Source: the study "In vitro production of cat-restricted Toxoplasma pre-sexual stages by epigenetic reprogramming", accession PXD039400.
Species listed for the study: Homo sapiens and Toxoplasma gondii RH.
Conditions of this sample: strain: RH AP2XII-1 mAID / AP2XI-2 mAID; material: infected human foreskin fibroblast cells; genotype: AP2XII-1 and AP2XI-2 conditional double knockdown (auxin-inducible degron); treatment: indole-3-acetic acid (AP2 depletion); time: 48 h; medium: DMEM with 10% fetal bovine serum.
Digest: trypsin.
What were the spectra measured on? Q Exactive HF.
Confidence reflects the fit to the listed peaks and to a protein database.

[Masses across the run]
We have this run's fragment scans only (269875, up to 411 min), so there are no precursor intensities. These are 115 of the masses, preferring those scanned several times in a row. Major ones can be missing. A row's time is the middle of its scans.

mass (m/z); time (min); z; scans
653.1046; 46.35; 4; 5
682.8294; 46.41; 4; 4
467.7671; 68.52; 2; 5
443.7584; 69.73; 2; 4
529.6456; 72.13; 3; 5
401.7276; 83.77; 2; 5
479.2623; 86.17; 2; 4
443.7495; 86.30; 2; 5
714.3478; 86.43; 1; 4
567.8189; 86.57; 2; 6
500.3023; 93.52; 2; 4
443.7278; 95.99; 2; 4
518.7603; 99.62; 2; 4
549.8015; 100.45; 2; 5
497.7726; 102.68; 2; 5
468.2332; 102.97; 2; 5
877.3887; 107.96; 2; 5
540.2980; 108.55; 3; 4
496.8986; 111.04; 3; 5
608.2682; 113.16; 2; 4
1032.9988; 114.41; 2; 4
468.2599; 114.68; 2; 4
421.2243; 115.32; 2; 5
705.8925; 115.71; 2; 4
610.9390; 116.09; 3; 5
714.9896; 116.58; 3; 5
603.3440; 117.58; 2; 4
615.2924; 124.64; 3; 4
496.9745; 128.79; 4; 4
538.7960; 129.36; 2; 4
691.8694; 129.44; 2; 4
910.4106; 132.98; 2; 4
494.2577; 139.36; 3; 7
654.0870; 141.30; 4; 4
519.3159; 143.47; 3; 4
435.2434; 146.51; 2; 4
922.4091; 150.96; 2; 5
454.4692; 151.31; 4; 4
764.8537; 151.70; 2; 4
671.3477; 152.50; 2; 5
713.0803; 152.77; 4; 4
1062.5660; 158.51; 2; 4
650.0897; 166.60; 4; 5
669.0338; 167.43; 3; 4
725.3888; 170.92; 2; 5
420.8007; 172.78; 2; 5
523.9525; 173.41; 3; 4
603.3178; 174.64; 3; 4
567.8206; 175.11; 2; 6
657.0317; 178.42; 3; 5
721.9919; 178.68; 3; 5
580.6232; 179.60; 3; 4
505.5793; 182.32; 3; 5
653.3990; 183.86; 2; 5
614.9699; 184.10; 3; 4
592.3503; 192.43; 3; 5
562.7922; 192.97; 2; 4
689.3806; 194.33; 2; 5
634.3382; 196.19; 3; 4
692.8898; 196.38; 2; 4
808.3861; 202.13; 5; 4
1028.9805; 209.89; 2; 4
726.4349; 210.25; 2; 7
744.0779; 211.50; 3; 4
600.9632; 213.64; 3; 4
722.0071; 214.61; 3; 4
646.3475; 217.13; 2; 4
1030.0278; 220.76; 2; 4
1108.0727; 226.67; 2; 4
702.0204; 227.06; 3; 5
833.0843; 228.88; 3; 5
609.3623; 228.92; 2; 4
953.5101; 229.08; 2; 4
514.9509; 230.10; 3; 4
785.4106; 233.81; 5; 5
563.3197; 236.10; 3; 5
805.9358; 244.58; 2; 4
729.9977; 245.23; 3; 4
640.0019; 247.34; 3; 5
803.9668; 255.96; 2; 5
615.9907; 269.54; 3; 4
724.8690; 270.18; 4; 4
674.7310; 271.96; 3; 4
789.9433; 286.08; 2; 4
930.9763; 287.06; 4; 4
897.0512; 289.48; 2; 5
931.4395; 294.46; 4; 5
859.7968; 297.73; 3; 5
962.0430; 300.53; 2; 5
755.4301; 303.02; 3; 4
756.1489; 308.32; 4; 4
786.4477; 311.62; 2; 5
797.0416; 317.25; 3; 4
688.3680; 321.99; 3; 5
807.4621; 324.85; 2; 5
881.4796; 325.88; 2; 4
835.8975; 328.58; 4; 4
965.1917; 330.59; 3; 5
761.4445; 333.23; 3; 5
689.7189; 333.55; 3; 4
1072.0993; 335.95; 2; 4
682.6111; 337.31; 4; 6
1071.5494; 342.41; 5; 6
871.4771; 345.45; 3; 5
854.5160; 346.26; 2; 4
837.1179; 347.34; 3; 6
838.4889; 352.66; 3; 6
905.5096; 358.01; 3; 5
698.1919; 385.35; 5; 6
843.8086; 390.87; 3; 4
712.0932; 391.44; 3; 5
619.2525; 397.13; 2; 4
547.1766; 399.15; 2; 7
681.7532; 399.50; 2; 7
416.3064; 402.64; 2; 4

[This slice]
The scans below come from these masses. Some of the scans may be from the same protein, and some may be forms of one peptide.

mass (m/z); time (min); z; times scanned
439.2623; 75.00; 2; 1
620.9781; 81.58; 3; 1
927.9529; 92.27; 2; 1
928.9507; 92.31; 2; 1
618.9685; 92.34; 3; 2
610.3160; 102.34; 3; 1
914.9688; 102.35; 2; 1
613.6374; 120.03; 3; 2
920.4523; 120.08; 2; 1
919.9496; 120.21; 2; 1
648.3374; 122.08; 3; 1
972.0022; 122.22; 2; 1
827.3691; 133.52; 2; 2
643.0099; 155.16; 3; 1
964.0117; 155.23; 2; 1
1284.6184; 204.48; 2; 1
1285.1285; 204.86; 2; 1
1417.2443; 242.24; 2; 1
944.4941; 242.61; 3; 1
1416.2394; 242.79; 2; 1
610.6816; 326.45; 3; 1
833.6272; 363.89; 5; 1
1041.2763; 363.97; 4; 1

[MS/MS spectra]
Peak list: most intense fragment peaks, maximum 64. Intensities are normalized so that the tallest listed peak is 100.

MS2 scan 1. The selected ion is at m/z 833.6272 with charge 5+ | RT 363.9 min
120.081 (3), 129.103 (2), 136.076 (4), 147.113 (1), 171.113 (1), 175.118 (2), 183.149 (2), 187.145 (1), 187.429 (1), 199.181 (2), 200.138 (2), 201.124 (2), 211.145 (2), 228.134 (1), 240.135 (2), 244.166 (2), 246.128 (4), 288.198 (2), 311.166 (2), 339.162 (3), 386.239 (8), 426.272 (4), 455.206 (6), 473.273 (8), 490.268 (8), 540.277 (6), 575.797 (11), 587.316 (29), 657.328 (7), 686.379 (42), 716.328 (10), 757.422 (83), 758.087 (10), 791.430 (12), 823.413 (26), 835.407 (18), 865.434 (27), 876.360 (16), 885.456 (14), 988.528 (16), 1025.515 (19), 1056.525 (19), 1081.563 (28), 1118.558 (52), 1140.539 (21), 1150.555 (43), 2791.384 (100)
Peak assignments: 147.113 (y1); 386.239 (y4); 473.273 (y5); 587.316 (y6); 686.379 (y7); 757.422 (y8); 1118.558 (y23 2+); 865.434 (b8); 1150.555 (b11); 129.103 (y1-H2O); 200.138 (y2-H2O); 201.124 (y2-NH3); 228.134 (y5-H2O 2+); 490.268 (b5-H2O); 171.113 (int LG); 183.149 (int PI-CO); 211.145 (int PI); 240.135 (int PAA); 136.076 (imm. Y)
Peptide call: EPAPIEDIVDAYC[+57.0215]LLNLGDSITTDHISPAGNIAVNSPAAK picked at isotope +2 [weak, 55%]
From: aconitate hydratase (BN1205_067770, B9Q836, Toxoplasma gondii), if the peptide is right

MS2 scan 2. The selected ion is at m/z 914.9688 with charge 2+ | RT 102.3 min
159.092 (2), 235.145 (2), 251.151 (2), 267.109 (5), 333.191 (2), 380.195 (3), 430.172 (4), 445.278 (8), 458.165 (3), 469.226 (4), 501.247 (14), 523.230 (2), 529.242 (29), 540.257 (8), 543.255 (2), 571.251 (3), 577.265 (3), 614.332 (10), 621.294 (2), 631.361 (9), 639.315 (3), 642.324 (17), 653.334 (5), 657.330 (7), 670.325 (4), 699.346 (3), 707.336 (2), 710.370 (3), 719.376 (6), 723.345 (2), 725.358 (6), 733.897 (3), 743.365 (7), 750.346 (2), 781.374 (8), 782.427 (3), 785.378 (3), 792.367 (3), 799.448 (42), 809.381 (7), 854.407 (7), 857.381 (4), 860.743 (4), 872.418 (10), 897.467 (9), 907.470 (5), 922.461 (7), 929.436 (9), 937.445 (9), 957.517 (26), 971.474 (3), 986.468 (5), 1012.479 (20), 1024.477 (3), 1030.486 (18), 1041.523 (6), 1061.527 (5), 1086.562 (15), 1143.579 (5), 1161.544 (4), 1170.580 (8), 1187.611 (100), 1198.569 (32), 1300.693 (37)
Peak assignments: 445.278 (y4); 631.361 (y5); 799.448 (y7); 957.517 (y9); 1086.562 (y10); 1187.611 (y11); 1300.693 (y12); 719.376 (y13 2+); 529.242 (b4); 642.324 (b5); 743.365 (b6); 872.418 (b7); 929.436 (b8); 1030.486 (b9); 1198.569 (b11); 785.378 (b14 2+); 614.332 (y5-NH3); 782.427 (y7-NH3); 1170.580 (y11-NH3); 710.370 (y13-H2O 2+); 725.358 (b6-H2O); 854.407 (b7-H2O); 1012.479 (b9-H2O); 235.145 (a2); 501.247 (a4); 251.151 (int HI); 267.109 (int EH); 380.195 (int EHI); 430.172 (int YEH); 540.257 (int PAWNA); 543.255 (int YEHI); 159.092 (imm. W)
Peptide call: VYEHITEGTPAWNALK [very strong, 99%]
From: aconitate hydratase (BN1205_067770, B9Q836, Toxoplasma gondii)

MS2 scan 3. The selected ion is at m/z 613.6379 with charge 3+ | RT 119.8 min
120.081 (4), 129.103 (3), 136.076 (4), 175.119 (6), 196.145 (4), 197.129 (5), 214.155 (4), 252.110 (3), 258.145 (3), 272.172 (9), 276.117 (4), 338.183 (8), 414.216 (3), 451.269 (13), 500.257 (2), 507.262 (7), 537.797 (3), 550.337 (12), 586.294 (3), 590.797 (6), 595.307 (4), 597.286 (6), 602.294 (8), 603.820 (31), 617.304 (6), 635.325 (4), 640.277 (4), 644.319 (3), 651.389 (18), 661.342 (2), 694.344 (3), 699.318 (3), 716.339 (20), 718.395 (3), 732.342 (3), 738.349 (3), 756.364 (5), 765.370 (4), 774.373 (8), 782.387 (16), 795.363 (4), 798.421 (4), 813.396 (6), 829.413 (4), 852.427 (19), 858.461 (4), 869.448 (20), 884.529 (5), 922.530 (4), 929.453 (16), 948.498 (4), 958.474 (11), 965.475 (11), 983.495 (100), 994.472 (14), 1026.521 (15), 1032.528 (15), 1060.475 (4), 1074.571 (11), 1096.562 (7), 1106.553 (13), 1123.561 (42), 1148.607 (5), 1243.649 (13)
Peak assignments: 507.262 (y4); 635.325 (y5); 782.387 (y6); 929.453 (y7); 1026.521 (y8); 1123.561 (y9); 602.294 (b5); 716.339 (b6); 813.396 (b7); 129.103 (y1-H2O); 258.145 (y2-NH3); 617.304 (y5-H2O); 765.370 (y6-NH3); 1106.553 (y9-NH3); 699.318 (b6-NH3); 795.363 (b7-H2O); 414.216 (int YIH); 120.081 (imm. F); 136.076 (imm. Y)
Peptide call: STYIHNPPFFQTMQK [very strong, 99%]
From: aconitate hydratase (BN1205_067770, B9Q836, Toxoplasma gondii)

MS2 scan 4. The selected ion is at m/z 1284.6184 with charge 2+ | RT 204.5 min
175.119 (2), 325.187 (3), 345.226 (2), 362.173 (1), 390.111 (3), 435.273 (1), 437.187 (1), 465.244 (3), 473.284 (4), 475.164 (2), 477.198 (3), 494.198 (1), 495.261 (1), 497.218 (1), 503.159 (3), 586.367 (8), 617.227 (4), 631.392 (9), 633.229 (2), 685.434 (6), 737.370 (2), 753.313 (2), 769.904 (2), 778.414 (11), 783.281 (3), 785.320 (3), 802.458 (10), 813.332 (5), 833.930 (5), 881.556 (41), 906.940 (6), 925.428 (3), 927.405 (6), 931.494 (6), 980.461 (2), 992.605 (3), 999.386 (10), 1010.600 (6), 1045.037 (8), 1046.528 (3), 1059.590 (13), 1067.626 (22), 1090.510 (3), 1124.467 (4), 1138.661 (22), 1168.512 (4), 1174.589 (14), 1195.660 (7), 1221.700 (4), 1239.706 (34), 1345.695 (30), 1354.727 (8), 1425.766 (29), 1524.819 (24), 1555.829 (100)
Peak assignments: 175.119 (y1); 435.273 (y3); 631.392 (y5); 802.458 (y7); 931.494 (y8); 1059.590 (y9); 1345.695 (y12); 1555.829 (y14); 778.414 (y14 2+); 362.173 (b3); 477.198 (b4); 753.313 (b6); 769.904 (y14-NH3 2+); 833.930 (y15-H2O 2+)
Peptide call: VDFDFEEEPLGNDKEGNPVFLR picked at isotope +2 [very strong, 99%]
From: aconitate hydratase (BN1205_067770, B9Q836, Toxoplasma gondii)

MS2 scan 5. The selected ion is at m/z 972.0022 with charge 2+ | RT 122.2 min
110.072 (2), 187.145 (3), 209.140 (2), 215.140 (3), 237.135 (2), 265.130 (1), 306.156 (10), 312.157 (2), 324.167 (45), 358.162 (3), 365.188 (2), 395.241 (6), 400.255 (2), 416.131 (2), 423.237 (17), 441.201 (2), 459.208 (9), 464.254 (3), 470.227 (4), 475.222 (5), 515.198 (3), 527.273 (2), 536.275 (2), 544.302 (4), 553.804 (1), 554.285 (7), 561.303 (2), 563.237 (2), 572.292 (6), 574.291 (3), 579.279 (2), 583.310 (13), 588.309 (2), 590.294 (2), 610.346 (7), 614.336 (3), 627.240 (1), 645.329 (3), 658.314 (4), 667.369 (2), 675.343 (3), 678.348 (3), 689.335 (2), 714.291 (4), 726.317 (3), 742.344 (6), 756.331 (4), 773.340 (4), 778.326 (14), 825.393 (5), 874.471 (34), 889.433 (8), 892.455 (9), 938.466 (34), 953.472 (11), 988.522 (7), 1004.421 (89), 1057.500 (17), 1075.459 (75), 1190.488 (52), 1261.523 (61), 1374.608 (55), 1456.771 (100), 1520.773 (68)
Peak assignments: 365.188 (y3); 464.254 (y4); 579.279 (y5); 742.344 (y6); 938.466 (y8); 1520.773 (y14); 324.167 (b3); 423.237 (b4); 892.455 (b9); 400.255 (y4-CH4SO); 678.348 (y6-CH4SO); 874.471 (y8-CH4SO); 1456.771 (y14-CH4SO); 306.156 (b3-H2O); 395.241 (a4); 470.227 (int PSGEV); 475.222 (int PVYD); 574.291 (int PVYDV); 583.310 (int PSGEVL); 645.329 (int PVYDVA); 110.072 (imm. H)
Peptide call: SVHVPSGEVLPVYDVAM[+15.9949]K [strong, 90%]
From: aconitate hydratase (BN1205_067770, B9Q836, Toxoplasma gondii)

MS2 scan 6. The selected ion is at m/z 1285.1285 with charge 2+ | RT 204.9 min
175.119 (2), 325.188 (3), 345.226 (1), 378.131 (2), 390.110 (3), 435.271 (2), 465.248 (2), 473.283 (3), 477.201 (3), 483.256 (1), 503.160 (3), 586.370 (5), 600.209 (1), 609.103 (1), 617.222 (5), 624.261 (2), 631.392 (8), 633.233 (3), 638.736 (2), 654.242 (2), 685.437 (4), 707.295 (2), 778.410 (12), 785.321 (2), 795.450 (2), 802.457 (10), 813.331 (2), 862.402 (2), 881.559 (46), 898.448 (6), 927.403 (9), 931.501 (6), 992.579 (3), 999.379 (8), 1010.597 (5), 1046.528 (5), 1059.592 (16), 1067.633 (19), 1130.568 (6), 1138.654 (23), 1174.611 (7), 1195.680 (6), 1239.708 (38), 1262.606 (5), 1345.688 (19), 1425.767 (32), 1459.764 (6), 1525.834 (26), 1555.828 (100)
Peak assignments: 175.119 (y1); 435.271 (y3); 631.392 (y5); 802.457 (y7); 931.501 (y8); 1059.592 (y9); 1174.611 (y10); 1345.688 (y12); 1555.828 (y14); 778.410 (y14 2+); 477.201 (b4); 624.261 (b5); 898.448 (y16-H2O 2+); 378.131 (int DFD)
Peptide call: VDFDFEEEPLGNDKEGNPVFLR picked at isotope +3 [strong, 90%]
From: aconitate hydratase (BN1205_067770, B9Q836, Toxoplasma gondii)

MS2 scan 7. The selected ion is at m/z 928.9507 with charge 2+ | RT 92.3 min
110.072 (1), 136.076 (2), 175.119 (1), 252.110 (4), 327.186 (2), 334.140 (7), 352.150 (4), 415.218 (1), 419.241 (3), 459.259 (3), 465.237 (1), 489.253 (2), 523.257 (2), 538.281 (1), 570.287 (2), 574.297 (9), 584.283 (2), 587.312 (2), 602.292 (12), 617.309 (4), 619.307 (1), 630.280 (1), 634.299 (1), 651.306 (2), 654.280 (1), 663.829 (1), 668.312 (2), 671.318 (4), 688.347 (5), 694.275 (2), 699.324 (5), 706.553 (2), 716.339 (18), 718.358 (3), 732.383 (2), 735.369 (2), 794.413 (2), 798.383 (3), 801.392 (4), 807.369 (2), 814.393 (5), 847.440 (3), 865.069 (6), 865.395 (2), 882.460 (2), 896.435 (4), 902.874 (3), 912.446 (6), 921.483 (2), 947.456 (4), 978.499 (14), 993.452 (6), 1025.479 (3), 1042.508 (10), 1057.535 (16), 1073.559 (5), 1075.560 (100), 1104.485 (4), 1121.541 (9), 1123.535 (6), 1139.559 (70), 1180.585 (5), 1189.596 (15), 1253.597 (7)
Peak assignments: 523.257 (y4); 651.306 (y5); 798.383 (y6); 1042.508 (y8); 1139.559 (y9); 570.287 (y9 2+); 1253.597 (y10); 352.150 (b3); 465.237 (b4); 602.292 (b5); 716.339 (b6); 459.259 (y4-CH4SO); 634.299 (y5-NH3); 1025.479 (y8-NH3); 1075.560 (y9-CH4SO); 1121.541 (y9-H2O); 538.281 (y9-CH4SO 2+); 1189.596 (y10-CH4SO); 334.140 (b3-H2O); 584.283 (b5-H2O); 574.297 (a5); 688.347 (a6); 489.253 (int PPFF); 617.309 (int PPFFQ); 718.358 (int PPFFQT); 110.072 (imm. H); 136.076 (imm. Y)
Peptide call: STYIHNPPFFQTM[+15.9949]QK picked at isotope +2 [very strong, 99%]
From: aconitate hydratase (BN1205_067770, B9Q836, Toxoplasma gondii)

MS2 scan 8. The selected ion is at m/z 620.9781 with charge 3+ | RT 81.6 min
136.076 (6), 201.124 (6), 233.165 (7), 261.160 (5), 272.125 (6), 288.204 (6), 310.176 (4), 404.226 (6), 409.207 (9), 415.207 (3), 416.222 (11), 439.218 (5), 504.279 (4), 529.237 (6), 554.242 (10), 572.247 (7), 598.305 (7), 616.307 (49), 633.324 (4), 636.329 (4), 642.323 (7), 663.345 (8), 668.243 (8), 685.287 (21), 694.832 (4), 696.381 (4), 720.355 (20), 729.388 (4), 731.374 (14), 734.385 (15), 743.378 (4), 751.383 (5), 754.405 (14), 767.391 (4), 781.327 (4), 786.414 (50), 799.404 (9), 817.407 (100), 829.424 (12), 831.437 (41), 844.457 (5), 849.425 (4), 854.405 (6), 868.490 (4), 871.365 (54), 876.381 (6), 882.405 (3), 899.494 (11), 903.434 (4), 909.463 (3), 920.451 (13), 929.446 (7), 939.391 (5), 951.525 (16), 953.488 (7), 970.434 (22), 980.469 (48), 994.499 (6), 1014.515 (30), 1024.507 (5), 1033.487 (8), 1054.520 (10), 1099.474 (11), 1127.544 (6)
Peak assignments: 663.345 (y5); 734.385 (y6); 831.437 (y7); 416.222 (y7 2+); 529.237 (b4); 642.323 (b5); 743.378 (b6); 929.446 (b8); 1127.544 (b10); 854.405 (b7-H2O); 136.076 (imm. Y)
Peptide call: VYEHITEGTPAW[+31.9898]NALK [very weak, 30%]
From: aconitate hydratase (BN1205_067770, B9Q836, Toxoplasma gondii), if the peptide is right

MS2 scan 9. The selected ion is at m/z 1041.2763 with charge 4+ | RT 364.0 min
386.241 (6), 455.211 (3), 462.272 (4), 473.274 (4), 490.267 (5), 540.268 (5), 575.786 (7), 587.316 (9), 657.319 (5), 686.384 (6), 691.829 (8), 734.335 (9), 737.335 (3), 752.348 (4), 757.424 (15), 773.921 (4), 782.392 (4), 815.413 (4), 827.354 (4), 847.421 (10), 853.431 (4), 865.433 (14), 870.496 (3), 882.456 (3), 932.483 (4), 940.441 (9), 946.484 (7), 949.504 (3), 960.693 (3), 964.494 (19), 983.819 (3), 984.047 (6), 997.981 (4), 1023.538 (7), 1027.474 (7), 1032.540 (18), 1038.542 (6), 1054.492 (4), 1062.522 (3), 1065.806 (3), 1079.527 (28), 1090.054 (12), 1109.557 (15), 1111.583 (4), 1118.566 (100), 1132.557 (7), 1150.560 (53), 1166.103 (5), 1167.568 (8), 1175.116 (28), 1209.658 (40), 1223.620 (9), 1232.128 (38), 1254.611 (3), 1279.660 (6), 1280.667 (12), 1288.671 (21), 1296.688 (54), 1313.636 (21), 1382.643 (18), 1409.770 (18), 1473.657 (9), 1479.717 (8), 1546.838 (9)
Peak assignments: 386.241 (y4); 473.274 (y5); 587.316 (y6); 686.384 (y7); 757.424 (y8); 1209.658 (y13); 1296.688 (y14); 1409.770 (y15); 1546.838 (y16); 773.921 (y16 2+); 932.483 (y19 2+); 1032.540 (y21 2+); 1090.054 (y22 2+); 1118.566 (y23 2+); 1175.116 (y24 2+); 1232.128 (y25 2+); 1288.671 (y26 2+); 752.348 (b7); 865.433 (b8); 964.494 (b9); 1079.527 (b10); 1150.560 (b11); 1313.636 (b12); 1473.657 (b13); 1279.660 (y14-NH3); 1109.557 (y23-H2O 2+); 1166.103 (y24-H2O 2+); 1223.620 (y25-NH3 2+); 490.267 (b5-H2O); 734.335 (b7-H2O); 847.421 (b8-H2O); 946.484 (b9-H2O); 1132.557 (b11-H2O); 455.211 (int PIED)
Peptide call: EPAPIEDIVDAYC[+57.0215]LLNLGDSITTDHISPAGNIAVNSPAAK [strong, 85%] / PEAPIEDIVDAYC[+57.0215]LLNLGDSITTDHISPAGNIAVNSPAAK [very weak, 15%]
From: aconitate hydratase (BN1205_067770, B9Q836, Toxoplasma gondii)

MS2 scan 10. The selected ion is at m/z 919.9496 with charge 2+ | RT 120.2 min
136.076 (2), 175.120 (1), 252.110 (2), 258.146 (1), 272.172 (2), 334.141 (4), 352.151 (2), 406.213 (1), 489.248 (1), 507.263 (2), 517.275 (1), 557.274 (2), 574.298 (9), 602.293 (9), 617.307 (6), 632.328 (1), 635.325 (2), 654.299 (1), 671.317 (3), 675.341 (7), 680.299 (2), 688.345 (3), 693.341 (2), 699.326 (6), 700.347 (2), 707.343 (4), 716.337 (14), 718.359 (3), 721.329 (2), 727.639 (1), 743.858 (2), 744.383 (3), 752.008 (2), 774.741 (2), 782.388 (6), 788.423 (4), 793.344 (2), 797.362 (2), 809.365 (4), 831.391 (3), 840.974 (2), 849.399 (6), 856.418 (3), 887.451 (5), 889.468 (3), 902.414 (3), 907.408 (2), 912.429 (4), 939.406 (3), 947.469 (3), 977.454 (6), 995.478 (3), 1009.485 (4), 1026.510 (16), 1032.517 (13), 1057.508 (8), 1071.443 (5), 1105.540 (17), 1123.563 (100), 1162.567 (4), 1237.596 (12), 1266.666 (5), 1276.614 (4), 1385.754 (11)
Same neutral mass as scan 3, in a different charge state and at about the same time. Shared peaks include scan 3's b5, b6, y4, y5, y6, y8 and y9.
Peak assignments: 406.213 (y3); 507.263 (y4); 635.325 (y5); 782.388 (y6); 1026.510 (y8); 1123.563 (y9); 1237.596 (y10); 744.383 (y12 2+); 352.151 (b3); 602.293 (b5); 716.337 (b6); 1057.508 (b9); 258.146 (y2-NH3); 489.248 (y4-H2O); 617.307 (y5-H2O); 912.429 (y7-NH3); 1009.485 (y8-NH3); 334.141 (b3-H2O); 574.298 (a5); 688.345 (a6); 252.110 (int HN); 718.359 (int PPFFQT); 136.076 (imm. Y)
Peptide call: STYIHNPPFFQTMQK [very strong, 99%]
From: aconitate hydratase (BN1205_067770, B9Q836, Toxoplasma gondii)

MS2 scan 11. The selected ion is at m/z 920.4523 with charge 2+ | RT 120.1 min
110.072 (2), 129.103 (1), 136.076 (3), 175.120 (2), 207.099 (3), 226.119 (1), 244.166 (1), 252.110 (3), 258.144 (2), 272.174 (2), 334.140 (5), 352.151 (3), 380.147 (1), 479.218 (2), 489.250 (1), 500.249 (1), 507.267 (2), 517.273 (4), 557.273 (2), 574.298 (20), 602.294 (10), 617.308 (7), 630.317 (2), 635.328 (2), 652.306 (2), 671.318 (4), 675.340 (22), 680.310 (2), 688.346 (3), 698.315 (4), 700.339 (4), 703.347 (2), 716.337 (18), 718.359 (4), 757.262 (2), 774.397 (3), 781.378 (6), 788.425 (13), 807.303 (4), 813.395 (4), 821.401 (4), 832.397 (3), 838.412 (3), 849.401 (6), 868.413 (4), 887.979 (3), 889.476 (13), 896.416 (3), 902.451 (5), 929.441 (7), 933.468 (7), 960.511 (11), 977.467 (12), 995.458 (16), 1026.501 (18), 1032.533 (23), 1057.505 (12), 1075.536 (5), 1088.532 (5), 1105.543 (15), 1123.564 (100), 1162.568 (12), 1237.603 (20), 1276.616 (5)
Peak assignments: 507.267 (y4); 635.328 (y5); 929.441 (y7); 1026.501 (y8); 1123.564 (y9); 1237.603 (y10); 352.151 (b3); 602.294 (b5); 716.337 (b6); 813.395 (b7); 1057.505 (b9); 129.103 (y1-H2O); 258.144 (y2-NH3); 489.250 (y4-H2O); 617.308 (y5-H2O); 1105.543 (y9-H2O); 334.140 (b3-H2O); 698.315 (b6-H2O); 574.298 (a5); 688.346 (a6); 252.110 (int HN); 718.359 (int PPFFQT); 110.072 (imm. H); 136.076 (imm. Y)
Peptide call: STYIHNPPFFQTMQK picked at isotope +1 [very strong, 99%]
From: aconitate hydratase (BN1205_067770, B9Q836, Toxoplasma gondii)

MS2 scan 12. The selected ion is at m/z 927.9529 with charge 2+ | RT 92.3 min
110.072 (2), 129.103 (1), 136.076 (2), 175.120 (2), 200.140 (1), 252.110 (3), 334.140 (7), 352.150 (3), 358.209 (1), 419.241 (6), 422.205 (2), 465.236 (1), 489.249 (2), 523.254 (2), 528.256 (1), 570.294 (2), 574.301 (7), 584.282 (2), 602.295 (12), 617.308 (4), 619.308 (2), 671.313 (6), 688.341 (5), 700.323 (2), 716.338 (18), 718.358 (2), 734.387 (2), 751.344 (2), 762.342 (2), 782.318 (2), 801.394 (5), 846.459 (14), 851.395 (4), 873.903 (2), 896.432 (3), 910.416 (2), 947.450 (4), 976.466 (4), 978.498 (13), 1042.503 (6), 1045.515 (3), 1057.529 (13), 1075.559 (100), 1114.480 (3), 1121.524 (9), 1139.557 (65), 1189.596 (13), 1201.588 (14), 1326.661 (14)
Compared with scan 3, the neutral mass is about 16.00 Da heavier. Recurring here: that scan's b5 and b6. Moved by the same mass: scan 3's y4 to 523.254, y8 to 1042.503, y9 to 1139.557.
Peak assignments: 422.205 (y3); 523.254 (y4); 1042.503 (y8); 1139.557 (y9); 352.150 (b3); 465.236 (b4); 602.295 (b5); 716.338 (b6); 129.103 (y1-H2O); 358.209 (y3-CH4SO); 734.387 (y6-CH4SO); 1075.559 (y9-CH4SO); 1189.596 (y10-CH4SO); 1326.661 (y11-CH4SO); 334.140 (b3-H2O); 584.282 (b5-H2O); 574.301 (a5); 688.341 (a6); 489.249 (int PPFF); 528.256 (int YIHN); 617.308 (int PPFFQ); 718.358 (int PPFFQT); 110.072 (imm. H); 136.076 (imm. Y)
Peptide call: STYIHNPPFFQTM[+15.9949]QK [very strong, 99%]
From: aconitate hydratase (BN1205_067770, B9Q836, Toxoplasma gondii)

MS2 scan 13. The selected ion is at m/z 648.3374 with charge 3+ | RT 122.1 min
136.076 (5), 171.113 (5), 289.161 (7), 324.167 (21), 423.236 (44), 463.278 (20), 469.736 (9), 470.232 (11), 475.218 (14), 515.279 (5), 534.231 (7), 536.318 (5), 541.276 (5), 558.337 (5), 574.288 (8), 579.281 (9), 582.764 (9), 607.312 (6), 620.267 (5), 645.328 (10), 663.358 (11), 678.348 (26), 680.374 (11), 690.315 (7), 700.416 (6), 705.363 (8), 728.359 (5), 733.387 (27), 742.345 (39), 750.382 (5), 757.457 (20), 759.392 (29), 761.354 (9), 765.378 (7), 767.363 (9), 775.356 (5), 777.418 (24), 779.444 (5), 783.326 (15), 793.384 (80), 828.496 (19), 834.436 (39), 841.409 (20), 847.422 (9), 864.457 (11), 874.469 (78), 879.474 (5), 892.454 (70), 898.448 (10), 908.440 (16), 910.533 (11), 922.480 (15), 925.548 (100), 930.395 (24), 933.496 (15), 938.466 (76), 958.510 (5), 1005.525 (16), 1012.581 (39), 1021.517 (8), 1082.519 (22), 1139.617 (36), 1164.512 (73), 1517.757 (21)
Same neutral mass as scan 5, in a different charge state and at about the same time. Recurring here: that scan's b3, b4, b9, y5, y6 and y8.
Peak assignments: 579.281 (y5); 742.345 (y6); 841.409 (y7); 938.466 (y8); 469.736 (y8 2+); 324.167 (b3); 423.236 (b4); 793.384 (b8); 892.454 (b9); 678.348 (y6-CH4SO); 777.418 (y7-CH4SO); 874.469 (y8-CH4SO); 864.457 (a9); 475.218 (int PVYD); 574.288 (int PVYDV); 645.328 (int PVYDVA); 136.076 (imm. Y)
Peptide call: SVHVPSGEVLPVYDVAM[+15.9949]K [very strong, 99%]
From: aconitate hydratase (BN1205_067770, B9Q836, Toxoplasma gondii)

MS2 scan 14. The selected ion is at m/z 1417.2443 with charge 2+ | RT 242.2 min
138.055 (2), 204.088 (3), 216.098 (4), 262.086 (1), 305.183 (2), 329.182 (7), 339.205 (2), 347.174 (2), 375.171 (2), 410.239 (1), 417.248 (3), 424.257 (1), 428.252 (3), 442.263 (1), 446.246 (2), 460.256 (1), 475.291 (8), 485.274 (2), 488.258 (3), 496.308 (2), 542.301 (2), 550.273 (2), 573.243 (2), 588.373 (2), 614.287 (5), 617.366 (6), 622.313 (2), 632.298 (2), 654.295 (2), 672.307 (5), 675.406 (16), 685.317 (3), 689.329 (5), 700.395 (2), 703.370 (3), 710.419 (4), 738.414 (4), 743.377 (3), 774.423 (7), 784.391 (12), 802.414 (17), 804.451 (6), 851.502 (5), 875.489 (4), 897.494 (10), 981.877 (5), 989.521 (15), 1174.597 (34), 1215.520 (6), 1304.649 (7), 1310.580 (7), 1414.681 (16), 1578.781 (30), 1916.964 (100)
Peak assignments: 305.183 (y3); 475.291 (y5); 588.373 (y6); 675.406 (y7); 804.451 (y8); 875.489 (y9); 989.521 (y10); 1174.597 (y12); 1578.781 (y15); 1916.964 (y18); 216.098 (b2); 329.182 (b3); 428.252 (b4); 485.274 (b5); 689.329 (b7); 802.414 (b8); 1414.681 (y14-NH3); 410.239 (b4-H2O); 672.307 (b7-NH3); 738.414 (b8-CH4SO); 851.502 (b9-CH4SO); 897.494 (b9-H2O); 774.423 (a8); 262.086 (int GM[+15.9949]G); 339.205 (int PLQ); 375.171 (int GM[+15.9949]GI); 743.377 (int PLQFQE)
Peptide call: TNLVGM[+15.9949]GILPLQFQEGQNAESLGLTGK picked at isotope +2 [very strong, 99%]
From: aconitate hydratase (BN1205_067770, B9Q836, Toxoplasma gondii)

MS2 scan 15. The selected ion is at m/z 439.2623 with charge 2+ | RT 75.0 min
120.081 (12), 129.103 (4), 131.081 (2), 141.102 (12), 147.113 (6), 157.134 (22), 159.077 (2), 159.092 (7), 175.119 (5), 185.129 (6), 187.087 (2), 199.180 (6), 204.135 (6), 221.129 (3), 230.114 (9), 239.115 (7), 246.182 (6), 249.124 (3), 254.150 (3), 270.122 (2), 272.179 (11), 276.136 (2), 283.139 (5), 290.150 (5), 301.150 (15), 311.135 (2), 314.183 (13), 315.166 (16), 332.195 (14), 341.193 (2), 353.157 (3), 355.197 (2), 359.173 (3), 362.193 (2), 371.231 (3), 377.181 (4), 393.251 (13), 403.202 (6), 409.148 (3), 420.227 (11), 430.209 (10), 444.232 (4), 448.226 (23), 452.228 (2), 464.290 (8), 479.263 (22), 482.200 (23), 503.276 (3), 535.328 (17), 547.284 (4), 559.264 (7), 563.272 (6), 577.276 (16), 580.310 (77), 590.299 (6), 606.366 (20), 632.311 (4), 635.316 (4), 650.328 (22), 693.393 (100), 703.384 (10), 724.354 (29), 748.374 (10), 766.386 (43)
Peak assignments: 147.113 (y1); 246.182 (y2); 393.251 (y3); 464.290 (y4); 535.328 (y5); 606.366 (y6); 693.393 (y7); 185.129 (b2); 129.103 (y1-H2O); 254.150 (b3-H2O); 157.134 (a2); 230.114 (int SAA); 290.150 (int AAF); 301.150 (int SAAA); 120.081 (imm. F)
Peptide call: ALSAAAFVK [very strong, 99%]
From: aconitate hydratase (BN1205_067770, B9Q836, Toxoplasma gondii)

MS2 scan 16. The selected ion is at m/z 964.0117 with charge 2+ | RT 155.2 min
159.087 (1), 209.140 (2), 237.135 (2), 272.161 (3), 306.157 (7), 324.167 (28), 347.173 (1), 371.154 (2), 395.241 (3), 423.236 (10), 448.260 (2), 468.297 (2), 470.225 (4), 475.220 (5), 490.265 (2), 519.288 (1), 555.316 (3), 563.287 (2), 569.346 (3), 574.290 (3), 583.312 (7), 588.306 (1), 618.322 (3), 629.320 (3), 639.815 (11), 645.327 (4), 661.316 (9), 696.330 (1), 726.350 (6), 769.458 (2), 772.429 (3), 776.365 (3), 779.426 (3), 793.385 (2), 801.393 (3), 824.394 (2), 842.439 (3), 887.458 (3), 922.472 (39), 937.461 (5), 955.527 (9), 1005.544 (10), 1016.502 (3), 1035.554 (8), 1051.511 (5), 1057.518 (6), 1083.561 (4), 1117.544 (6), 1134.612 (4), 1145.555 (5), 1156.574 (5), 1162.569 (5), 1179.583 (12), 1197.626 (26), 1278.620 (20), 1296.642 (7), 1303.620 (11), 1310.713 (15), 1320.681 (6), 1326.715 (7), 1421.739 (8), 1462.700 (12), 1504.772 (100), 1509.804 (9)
Compared with scan 5, the neutral mass is about 15.98 Da lighter. Shared peaks include scan 5's b3 and b4. Moved by the same mass: that scan's y5 to 563.287, y6 to 726.350, y8 to 922.472, y14 to 1504.772.
Peak assignments: 448.260 (y4); 563.287 (y5); 726.350 (y6); 922.472 (y8); 1035.554 (y9); 1320.681 (y12); 1504.772 (y14); 324.167 (b3); 423.236 (b4); 793.385 (b8); 1005.544 (b10); 306.157 (b3-H2O); 395.241 (a4); 209.140 (int VH-CO); 237.135 (int VH); 371.154 (int PSGE); 470.225 (int PSGEV); 475.220 (int PVYD); 574.290 (int PVYDV); 583.312 (int PSGEVL); 645.327 (int PVYDVA)
Peptide call: SVHVPSGEVLPVYDVAMK [strong, 90%]
From: aconitate hydratase (BN1205_067770, B9Q836, Toxoplasma gondii)

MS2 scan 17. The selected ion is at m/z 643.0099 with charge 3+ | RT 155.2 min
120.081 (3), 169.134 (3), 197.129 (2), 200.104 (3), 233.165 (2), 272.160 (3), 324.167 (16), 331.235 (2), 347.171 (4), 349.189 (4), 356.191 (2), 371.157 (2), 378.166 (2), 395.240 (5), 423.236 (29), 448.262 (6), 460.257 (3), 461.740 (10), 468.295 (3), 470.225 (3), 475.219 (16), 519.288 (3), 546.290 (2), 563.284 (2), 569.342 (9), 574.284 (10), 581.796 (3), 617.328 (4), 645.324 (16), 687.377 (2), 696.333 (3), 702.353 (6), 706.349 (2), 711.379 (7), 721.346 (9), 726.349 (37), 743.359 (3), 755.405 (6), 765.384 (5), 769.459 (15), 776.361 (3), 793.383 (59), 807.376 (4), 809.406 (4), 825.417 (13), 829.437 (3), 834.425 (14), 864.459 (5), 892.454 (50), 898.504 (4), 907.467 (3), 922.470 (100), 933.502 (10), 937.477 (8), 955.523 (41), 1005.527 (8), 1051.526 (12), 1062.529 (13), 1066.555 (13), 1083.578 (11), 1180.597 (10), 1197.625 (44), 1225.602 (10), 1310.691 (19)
The same neutral mass as scan 16, at another charge and at about the same time. Recurring here: that scan's b3, b4, b8, b10, y4, y5, y6 and y8.
Peak assignments: 349.189 (y3); 448.262 (y4); 563.284 (y5); 726.349 (y6); 825.417 (y7); 922.470 (y8); 461.740 (y8 2+); 324.167 (b3); 423.236 (b4); 793.383 (b8); 892.454 (b9); 1005.527 (b10); 395.240 (a4); 765.384 (a8); 864.459 (a9); 169.134 (int VP-CO); 197.129 (int VP); 371.157 (int PSGE); 378.166 (int VYD); 470.225 (int PSGEV); 475.219 (int PVYD); 574.284 (int PVYDV); 645.324 (int PVYDVA)
Peptide call: SVHVPSGEVLPVYDVAMK [strong, 90%]
From: aconitate hydratase (BN1205_067770, B9Q836, Toxoplasma gondii)

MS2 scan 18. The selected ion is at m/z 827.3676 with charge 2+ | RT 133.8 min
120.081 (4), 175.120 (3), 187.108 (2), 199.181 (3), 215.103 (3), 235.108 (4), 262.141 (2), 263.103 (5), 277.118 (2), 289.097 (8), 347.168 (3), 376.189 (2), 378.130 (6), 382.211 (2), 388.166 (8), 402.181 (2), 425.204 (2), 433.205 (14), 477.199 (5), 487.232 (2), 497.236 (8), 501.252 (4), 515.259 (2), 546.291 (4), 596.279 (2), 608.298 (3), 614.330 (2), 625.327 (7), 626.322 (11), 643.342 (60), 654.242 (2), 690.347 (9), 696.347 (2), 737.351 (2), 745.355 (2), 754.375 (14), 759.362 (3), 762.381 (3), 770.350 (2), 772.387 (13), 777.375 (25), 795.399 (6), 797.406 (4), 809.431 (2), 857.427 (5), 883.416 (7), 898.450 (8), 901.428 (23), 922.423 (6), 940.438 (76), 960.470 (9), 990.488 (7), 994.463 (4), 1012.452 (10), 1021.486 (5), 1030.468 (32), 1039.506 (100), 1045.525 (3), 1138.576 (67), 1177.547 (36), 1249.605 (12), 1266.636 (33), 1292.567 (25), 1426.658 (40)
Peak assignments: 262.141 (y2); 433.205 (y4); 546.291 (y5); 643.342 (y6); 772.387 (y7); 901.428 (y8); 1030.468 (y9); 1177.547 (y10); 1292.567 (y11); 215.103 (b2); 477.199 (b4); 625.327 (y6-H2O); 626.322 (y6-NH3); 754.375 (y7-H2O); 883.416 (y8-H2O); 1012.452 (y9-H2O); 187.108 (a2); 378.130 (int DFD); 382.211 (int PLGN); 497.236 (int PLGND); 120.081 (imm. F)
Peptide call: VDFDFEEEPLGNDK [very strong, 99%]
From: aconitate hydratase (BN1205_067770, B9Q836, Toxoplasma gondii)
Probable second peptide in the scan: IIC[+57.0215]QVVYSTIEGDR (2+, m/z 826.92): 175.120 (y1); 347.168 (y3); 690.347 (y6); 777.375 (y7); 940.438 (y8); 1039.506 (y9); 1138.576 (y10); 1266.636 (y11); 1426.658 (y12)

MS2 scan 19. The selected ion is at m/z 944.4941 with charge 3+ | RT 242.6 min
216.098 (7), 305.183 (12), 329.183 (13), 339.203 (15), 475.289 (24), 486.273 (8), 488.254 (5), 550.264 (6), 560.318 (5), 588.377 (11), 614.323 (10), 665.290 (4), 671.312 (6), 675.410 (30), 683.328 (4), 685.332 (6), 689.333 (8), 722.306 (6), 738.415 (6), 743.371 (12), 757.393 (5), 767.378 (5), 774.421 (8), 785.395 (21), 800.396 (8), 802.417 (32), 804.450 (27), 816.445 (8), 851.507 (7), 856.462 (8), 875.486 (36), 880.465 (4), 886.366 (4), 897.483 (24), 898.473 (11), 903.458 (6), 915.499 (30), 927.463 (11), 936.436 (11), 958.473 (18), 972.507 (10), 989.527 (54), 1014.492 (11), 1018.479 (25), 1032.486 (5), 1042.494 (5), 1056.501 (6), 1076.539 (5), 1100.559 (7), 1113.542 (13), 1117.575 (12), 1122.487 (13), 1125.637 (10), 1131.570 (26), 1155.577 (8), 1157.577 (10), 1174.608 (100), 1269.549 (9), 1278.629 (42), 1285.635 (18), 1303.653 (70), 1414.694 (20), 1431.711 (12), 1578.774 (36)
Peak assignments: 305.183 (y3); 475.289 (y5); 588.377 (y6); 675.410 (y7); 804.450 (y8); 875.486 (y9); 989.527 (y10); 1174.608 (y12); 1303.653 (y13); 1431.711 (y14); 1578.774 (y15); 216.098 (b2); 329.183 (b3); 689.333 (b7); 802.417 (b8); 915.499 (b9); 1125.637 (b11); 972.507 (y10-NH3); 1100.559 (y11-NH3); 1157.577 (y12-NH3); 1285.635 (y13-H2O); 1414.694 (y14-NH3); 738.415 (b8-CH4SO); 785.395 (b8-NH3); 851.507 (b9-CH4SO); 897.483 (b9-H2O); 898.473 (b9-NH3); 774.421 (a8); 339.203 (int PLQ); 486.273 (int PLQF); 743.371 (int PLQFQE)
Peptide call: TNLVGM[+15.9949]GILPLQFQEGQNAESLGLTGK [very strong, 99%]
From: aconitate hydratase (BN1205_067770, B9Q836, Toxoplasma gondii)

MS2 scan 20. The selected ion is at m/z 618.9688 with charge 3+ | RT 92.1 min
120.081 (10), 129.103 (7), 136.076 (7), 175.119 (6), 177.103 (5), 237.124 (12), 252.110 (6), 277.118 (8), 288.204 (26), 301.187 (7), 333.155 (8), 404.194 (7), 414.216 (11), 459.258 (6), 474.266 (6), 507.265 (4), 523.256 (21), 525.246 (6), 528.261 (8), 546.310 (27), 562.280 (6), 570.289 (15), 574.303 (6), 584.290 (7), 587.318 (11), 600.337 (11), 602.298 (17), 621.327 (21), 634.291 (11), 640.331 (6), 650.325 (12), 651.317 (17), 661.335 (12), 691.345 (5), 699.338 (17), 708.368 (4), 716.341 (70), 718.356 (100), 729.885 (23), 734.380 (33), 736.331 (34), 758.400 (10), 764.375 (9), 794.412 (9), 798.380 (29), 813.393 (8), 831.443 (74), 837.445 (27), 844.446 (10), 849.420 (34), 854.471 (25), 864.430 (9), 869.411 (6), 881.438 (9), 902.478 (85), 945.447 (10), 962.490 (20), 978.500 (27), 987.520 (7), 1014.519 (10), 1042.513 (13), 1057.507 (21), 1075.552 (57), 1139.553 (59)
Same neutral mass as scan 12, in a different charge state and at about the same time. Recurring here: scan 12's b5, b6, y4, y8 and y9.
Peak assignments: 523.256 (y4); 651.317 (y5); 798.380 (y6); 945.447 (y7); 1042.513 (y8); 1139.553 (y9); 570.289 (y9 2+); 602.298 (b5); 716.341 (b6); 813.393 (b7); 1057.507 (b9); 129.103 (y1-H2O); 459.258 (y4-CH4SO); 587.318 (y5-CH4SO); 634.291 (y5-NH3); 584.290 (b5-H2O); 574.303 (a5); 414.216 (int YIH); 528.261 (int YIHN); 718.356 (int PPFFQT); 120.081 (imm. F); 136.076 (imm. Y)
Peptide call: STYIHNPPFFQTM[+15.9949]QK [very strong, 99%]
From: aconitate hydratase (BN1205_067770, B9Q836, Toxoplasma gondii)

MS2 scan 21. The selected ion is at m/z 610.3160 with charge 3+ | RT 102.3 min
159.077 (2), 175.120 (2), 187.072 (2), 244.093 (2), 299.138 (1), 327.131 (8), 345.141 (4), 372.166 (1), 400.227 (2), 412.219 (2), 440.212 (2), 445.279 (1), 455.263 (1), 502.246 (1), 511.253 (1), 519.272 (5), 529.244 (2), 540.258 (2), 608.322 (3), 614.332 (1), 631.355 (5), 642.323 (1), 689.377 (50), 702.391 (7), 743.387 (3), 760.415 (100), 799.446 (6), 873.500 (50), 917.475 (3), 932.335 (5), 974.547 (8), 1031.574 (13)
Same neutral mass as scan 2, at another charge and at about the same time. The peaks in common include that scan's b4, b5, y4, y5 and y7.
Peak assignments: 445.279 (y4); 631.355 (y5); 702.391 (y6); 799.446 (y7); 400.227 (y7 2+); 529.244 (b4); 642.323 (b5); 614.332 (y5-NH3)
Peptide call: VYEHITEGTPAWNALK [strong, 90%]
From: aconitate hydratase (BN1205_067770, B9Q836, Toxoplasma gondii)

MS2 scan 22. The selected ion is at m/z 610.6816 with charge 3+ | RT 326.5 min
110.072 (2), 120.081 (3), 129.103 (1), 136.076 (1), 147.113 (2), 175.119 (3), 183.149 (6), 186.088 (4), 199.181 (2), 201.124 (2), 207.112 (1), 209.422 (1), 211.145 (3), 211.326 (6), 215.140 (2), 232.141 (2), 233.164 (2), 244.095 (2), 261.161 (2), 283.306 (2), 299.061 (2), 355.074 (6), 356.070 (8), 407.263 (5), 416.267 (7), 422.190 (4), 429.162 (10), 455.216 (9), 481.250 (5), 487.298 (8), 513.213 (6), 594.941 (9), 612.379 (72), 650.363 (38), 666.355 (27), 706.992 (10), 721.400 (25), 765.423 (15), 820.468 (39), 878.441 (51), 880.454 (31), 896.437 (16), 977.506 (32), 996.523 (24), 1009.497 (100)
Peak assignments: 175.119 (y1); 232.141 (y2); 416.267 (y4); 487.298 (y5); 650.363 (y6); 721.400 (y7); 820.468 (y8); 186.088 (b2); 407.263 (int PPLV); 120.081 (imm. F); 136.076 (imm. Y)
Peptide call: ANFLASPPLVVAYALAGR [strong, 90%]
From: aconitate hydratase (BN1205_067770, B9Q836, Toxoplasma gondii)

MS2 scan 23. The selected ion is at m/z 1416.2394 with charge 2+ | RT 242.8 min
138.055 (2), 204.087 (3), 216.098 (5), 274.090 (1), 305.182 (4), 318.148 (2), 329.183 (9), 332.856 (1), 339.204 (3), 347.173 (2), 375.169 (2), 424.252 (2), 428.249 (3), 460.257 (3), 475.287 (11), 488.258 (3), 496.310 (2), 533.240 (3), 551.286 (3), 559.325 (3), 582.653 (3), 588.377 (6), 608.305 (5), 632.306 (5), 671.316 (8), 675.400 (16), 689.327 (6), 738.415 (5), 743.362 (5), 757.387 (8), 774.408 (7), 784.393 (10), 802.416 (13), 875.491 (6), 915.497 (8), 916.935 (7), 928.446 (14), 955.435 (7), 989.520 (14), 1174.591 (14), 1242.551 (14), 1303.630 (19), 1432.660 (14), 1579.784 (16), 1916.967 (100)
Same neutral mass as scan 19, in a different charge state and at about the same time. The peaks in common include that scan's y3, y5, y6, y7, y9, y10, y12 and y13.
Peak assignments: 305.182 (y3); 475.287 (y5); 588.377 (y6); 675.400 (y7); 875.491 (y9); 989.520 (y10); 1174.591 (y12); 1303.630 (y13); 1916.967 (y18); 216.098 (b2); 329.183 (b3); 428.249 (b4); 632.306 (b6); 689.327 (b7); 802.416 (b8); 915.497 (b9); 671.316 (b7-H2O); 738.415 (b8-CH4SO); 784.393 (b8-H2O); 318.148 (int M[+15.9949]GI); 339.204 (int PLQ); 375.169 (int GM[+15.9949]GI)
Peptide call: TNLVGM[+15.9949]GILPLQFQEGQNAESLGLTGK [very strong, 99%]
From: aconitate hydratase (BN1205_067770, B9Q836, Toxoplasma gondii)

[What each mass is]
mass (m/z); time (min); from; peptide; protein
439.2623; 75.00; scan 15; ALSAAAFVK; aconitate hydratase (B9Q836)
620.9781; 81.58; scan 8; VYEHITEGTPAW[+31.9898]NALK (only a guess); aconitate hydratase (B9Q836), if the peptide is right
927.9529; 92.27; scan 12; STYIHNPPFFQTM[+15.9949]QK; aconitate hydratase (B9Q836)
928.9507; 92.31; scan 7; STYIHNPPFFQTM[+15.9949]QK picked at isotope +2; aconitate hydratase (B9Q836)
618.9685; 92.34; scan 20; STYIHNPPFFQTM[+15.9949]QK; aconitate hydratase (B9Q836)
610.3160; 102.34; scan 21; VYEHITEGTPAWNALK; aconitate hydratase (B9Q836)
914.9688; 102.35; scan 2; VYEHITEGTPAWNALK; aconitate hydratase (B9Q836)
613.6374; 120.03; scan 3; STYIHNPPFFQTMQK; aconitate hydratase (B9Q836)
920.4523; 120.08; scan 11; STYIHNPPFFQTMQK picked at isotope +1; aconitate hydratase (B9Q836)
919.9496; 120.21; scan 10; STYIHNPPFFQTMQK; aconitate hydratase (B9Q836)
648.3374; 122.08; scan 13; SVHVPSGEVLPVYDVAM[+15.9949]K; aconitate hydratase (B9Q836)
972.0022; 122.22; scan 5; SVHVPSGEVLPVYDVAM[+15.9949]K; aconitate hydratase (B9Q836)
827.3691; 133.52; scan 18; VDFDFEEEPLGNDK; aconitate hydratase (B9Q836)
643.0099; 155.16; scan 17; SVHVPSGEVLPVYDVAMK; aconitate hydratase (B9Q836)
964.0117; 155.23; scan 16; SVHVPSGEVLPVYDVAMK; aconitate hydratase (B9Q836)
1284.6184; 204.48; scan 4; VDFDFEEEPLGNDKEGNPVFLR picked at isotope +2; aconitate hydratase (B9Q836)
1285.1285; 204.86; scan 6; VDFDFEEEPLGNDKEGNPVFLR picked at isotope +3; aconitate hydratase (B9Q836)
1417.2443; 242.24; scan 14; TNLVGM[+15.9949]GILPLQFQEGQNAESLGLTGK picked at isotope +2; aconitate hydratase (B9Q836)
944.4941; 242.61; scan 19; TNLVGM[+15.9949]GILPLQFQEGQNAESLGLTGK; aconitate hydratase (B9Q836)
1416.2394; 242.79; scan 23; TNLVGM[+15.9949]GILPLQFQEGQNAESLGLTGK; aconitate hydratase (B9Q836)
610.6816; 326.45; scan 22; ANFLASPPLVVAYALAGR; aconitate hydratase (B9Q836)
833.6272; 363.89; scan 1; EPAPIEDIVDAYC[+57.0215]LLNLGDSITTDHISPAGNIAVNSPAAK picked at isotope +2 (uncertain); aconitate hydratase (B9Q836), if the peptide is right
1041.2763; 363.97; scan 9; EPAPIEDIVDAYC[+57.0215]LLNLGDSITTDHISPAGNIAVNSPAAK; aconitate hydratase (B9Q836)

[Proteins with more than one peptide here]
- Scans 2, 3, 4, 5, 6, 7, 9, 10, 11, 12, 13, 14, 15, 16, 17, 18, 19, 20, 21, 22 and 23: 9 peptides of aconitate hydratase (BN1205_067770, B9Q836, Toxoplasma gondii). These scans cover residues 706-745, 761-785, 799-853, 900-917 and 965-991 of its 1055 residues. Scans 1 and 8 may belong here too.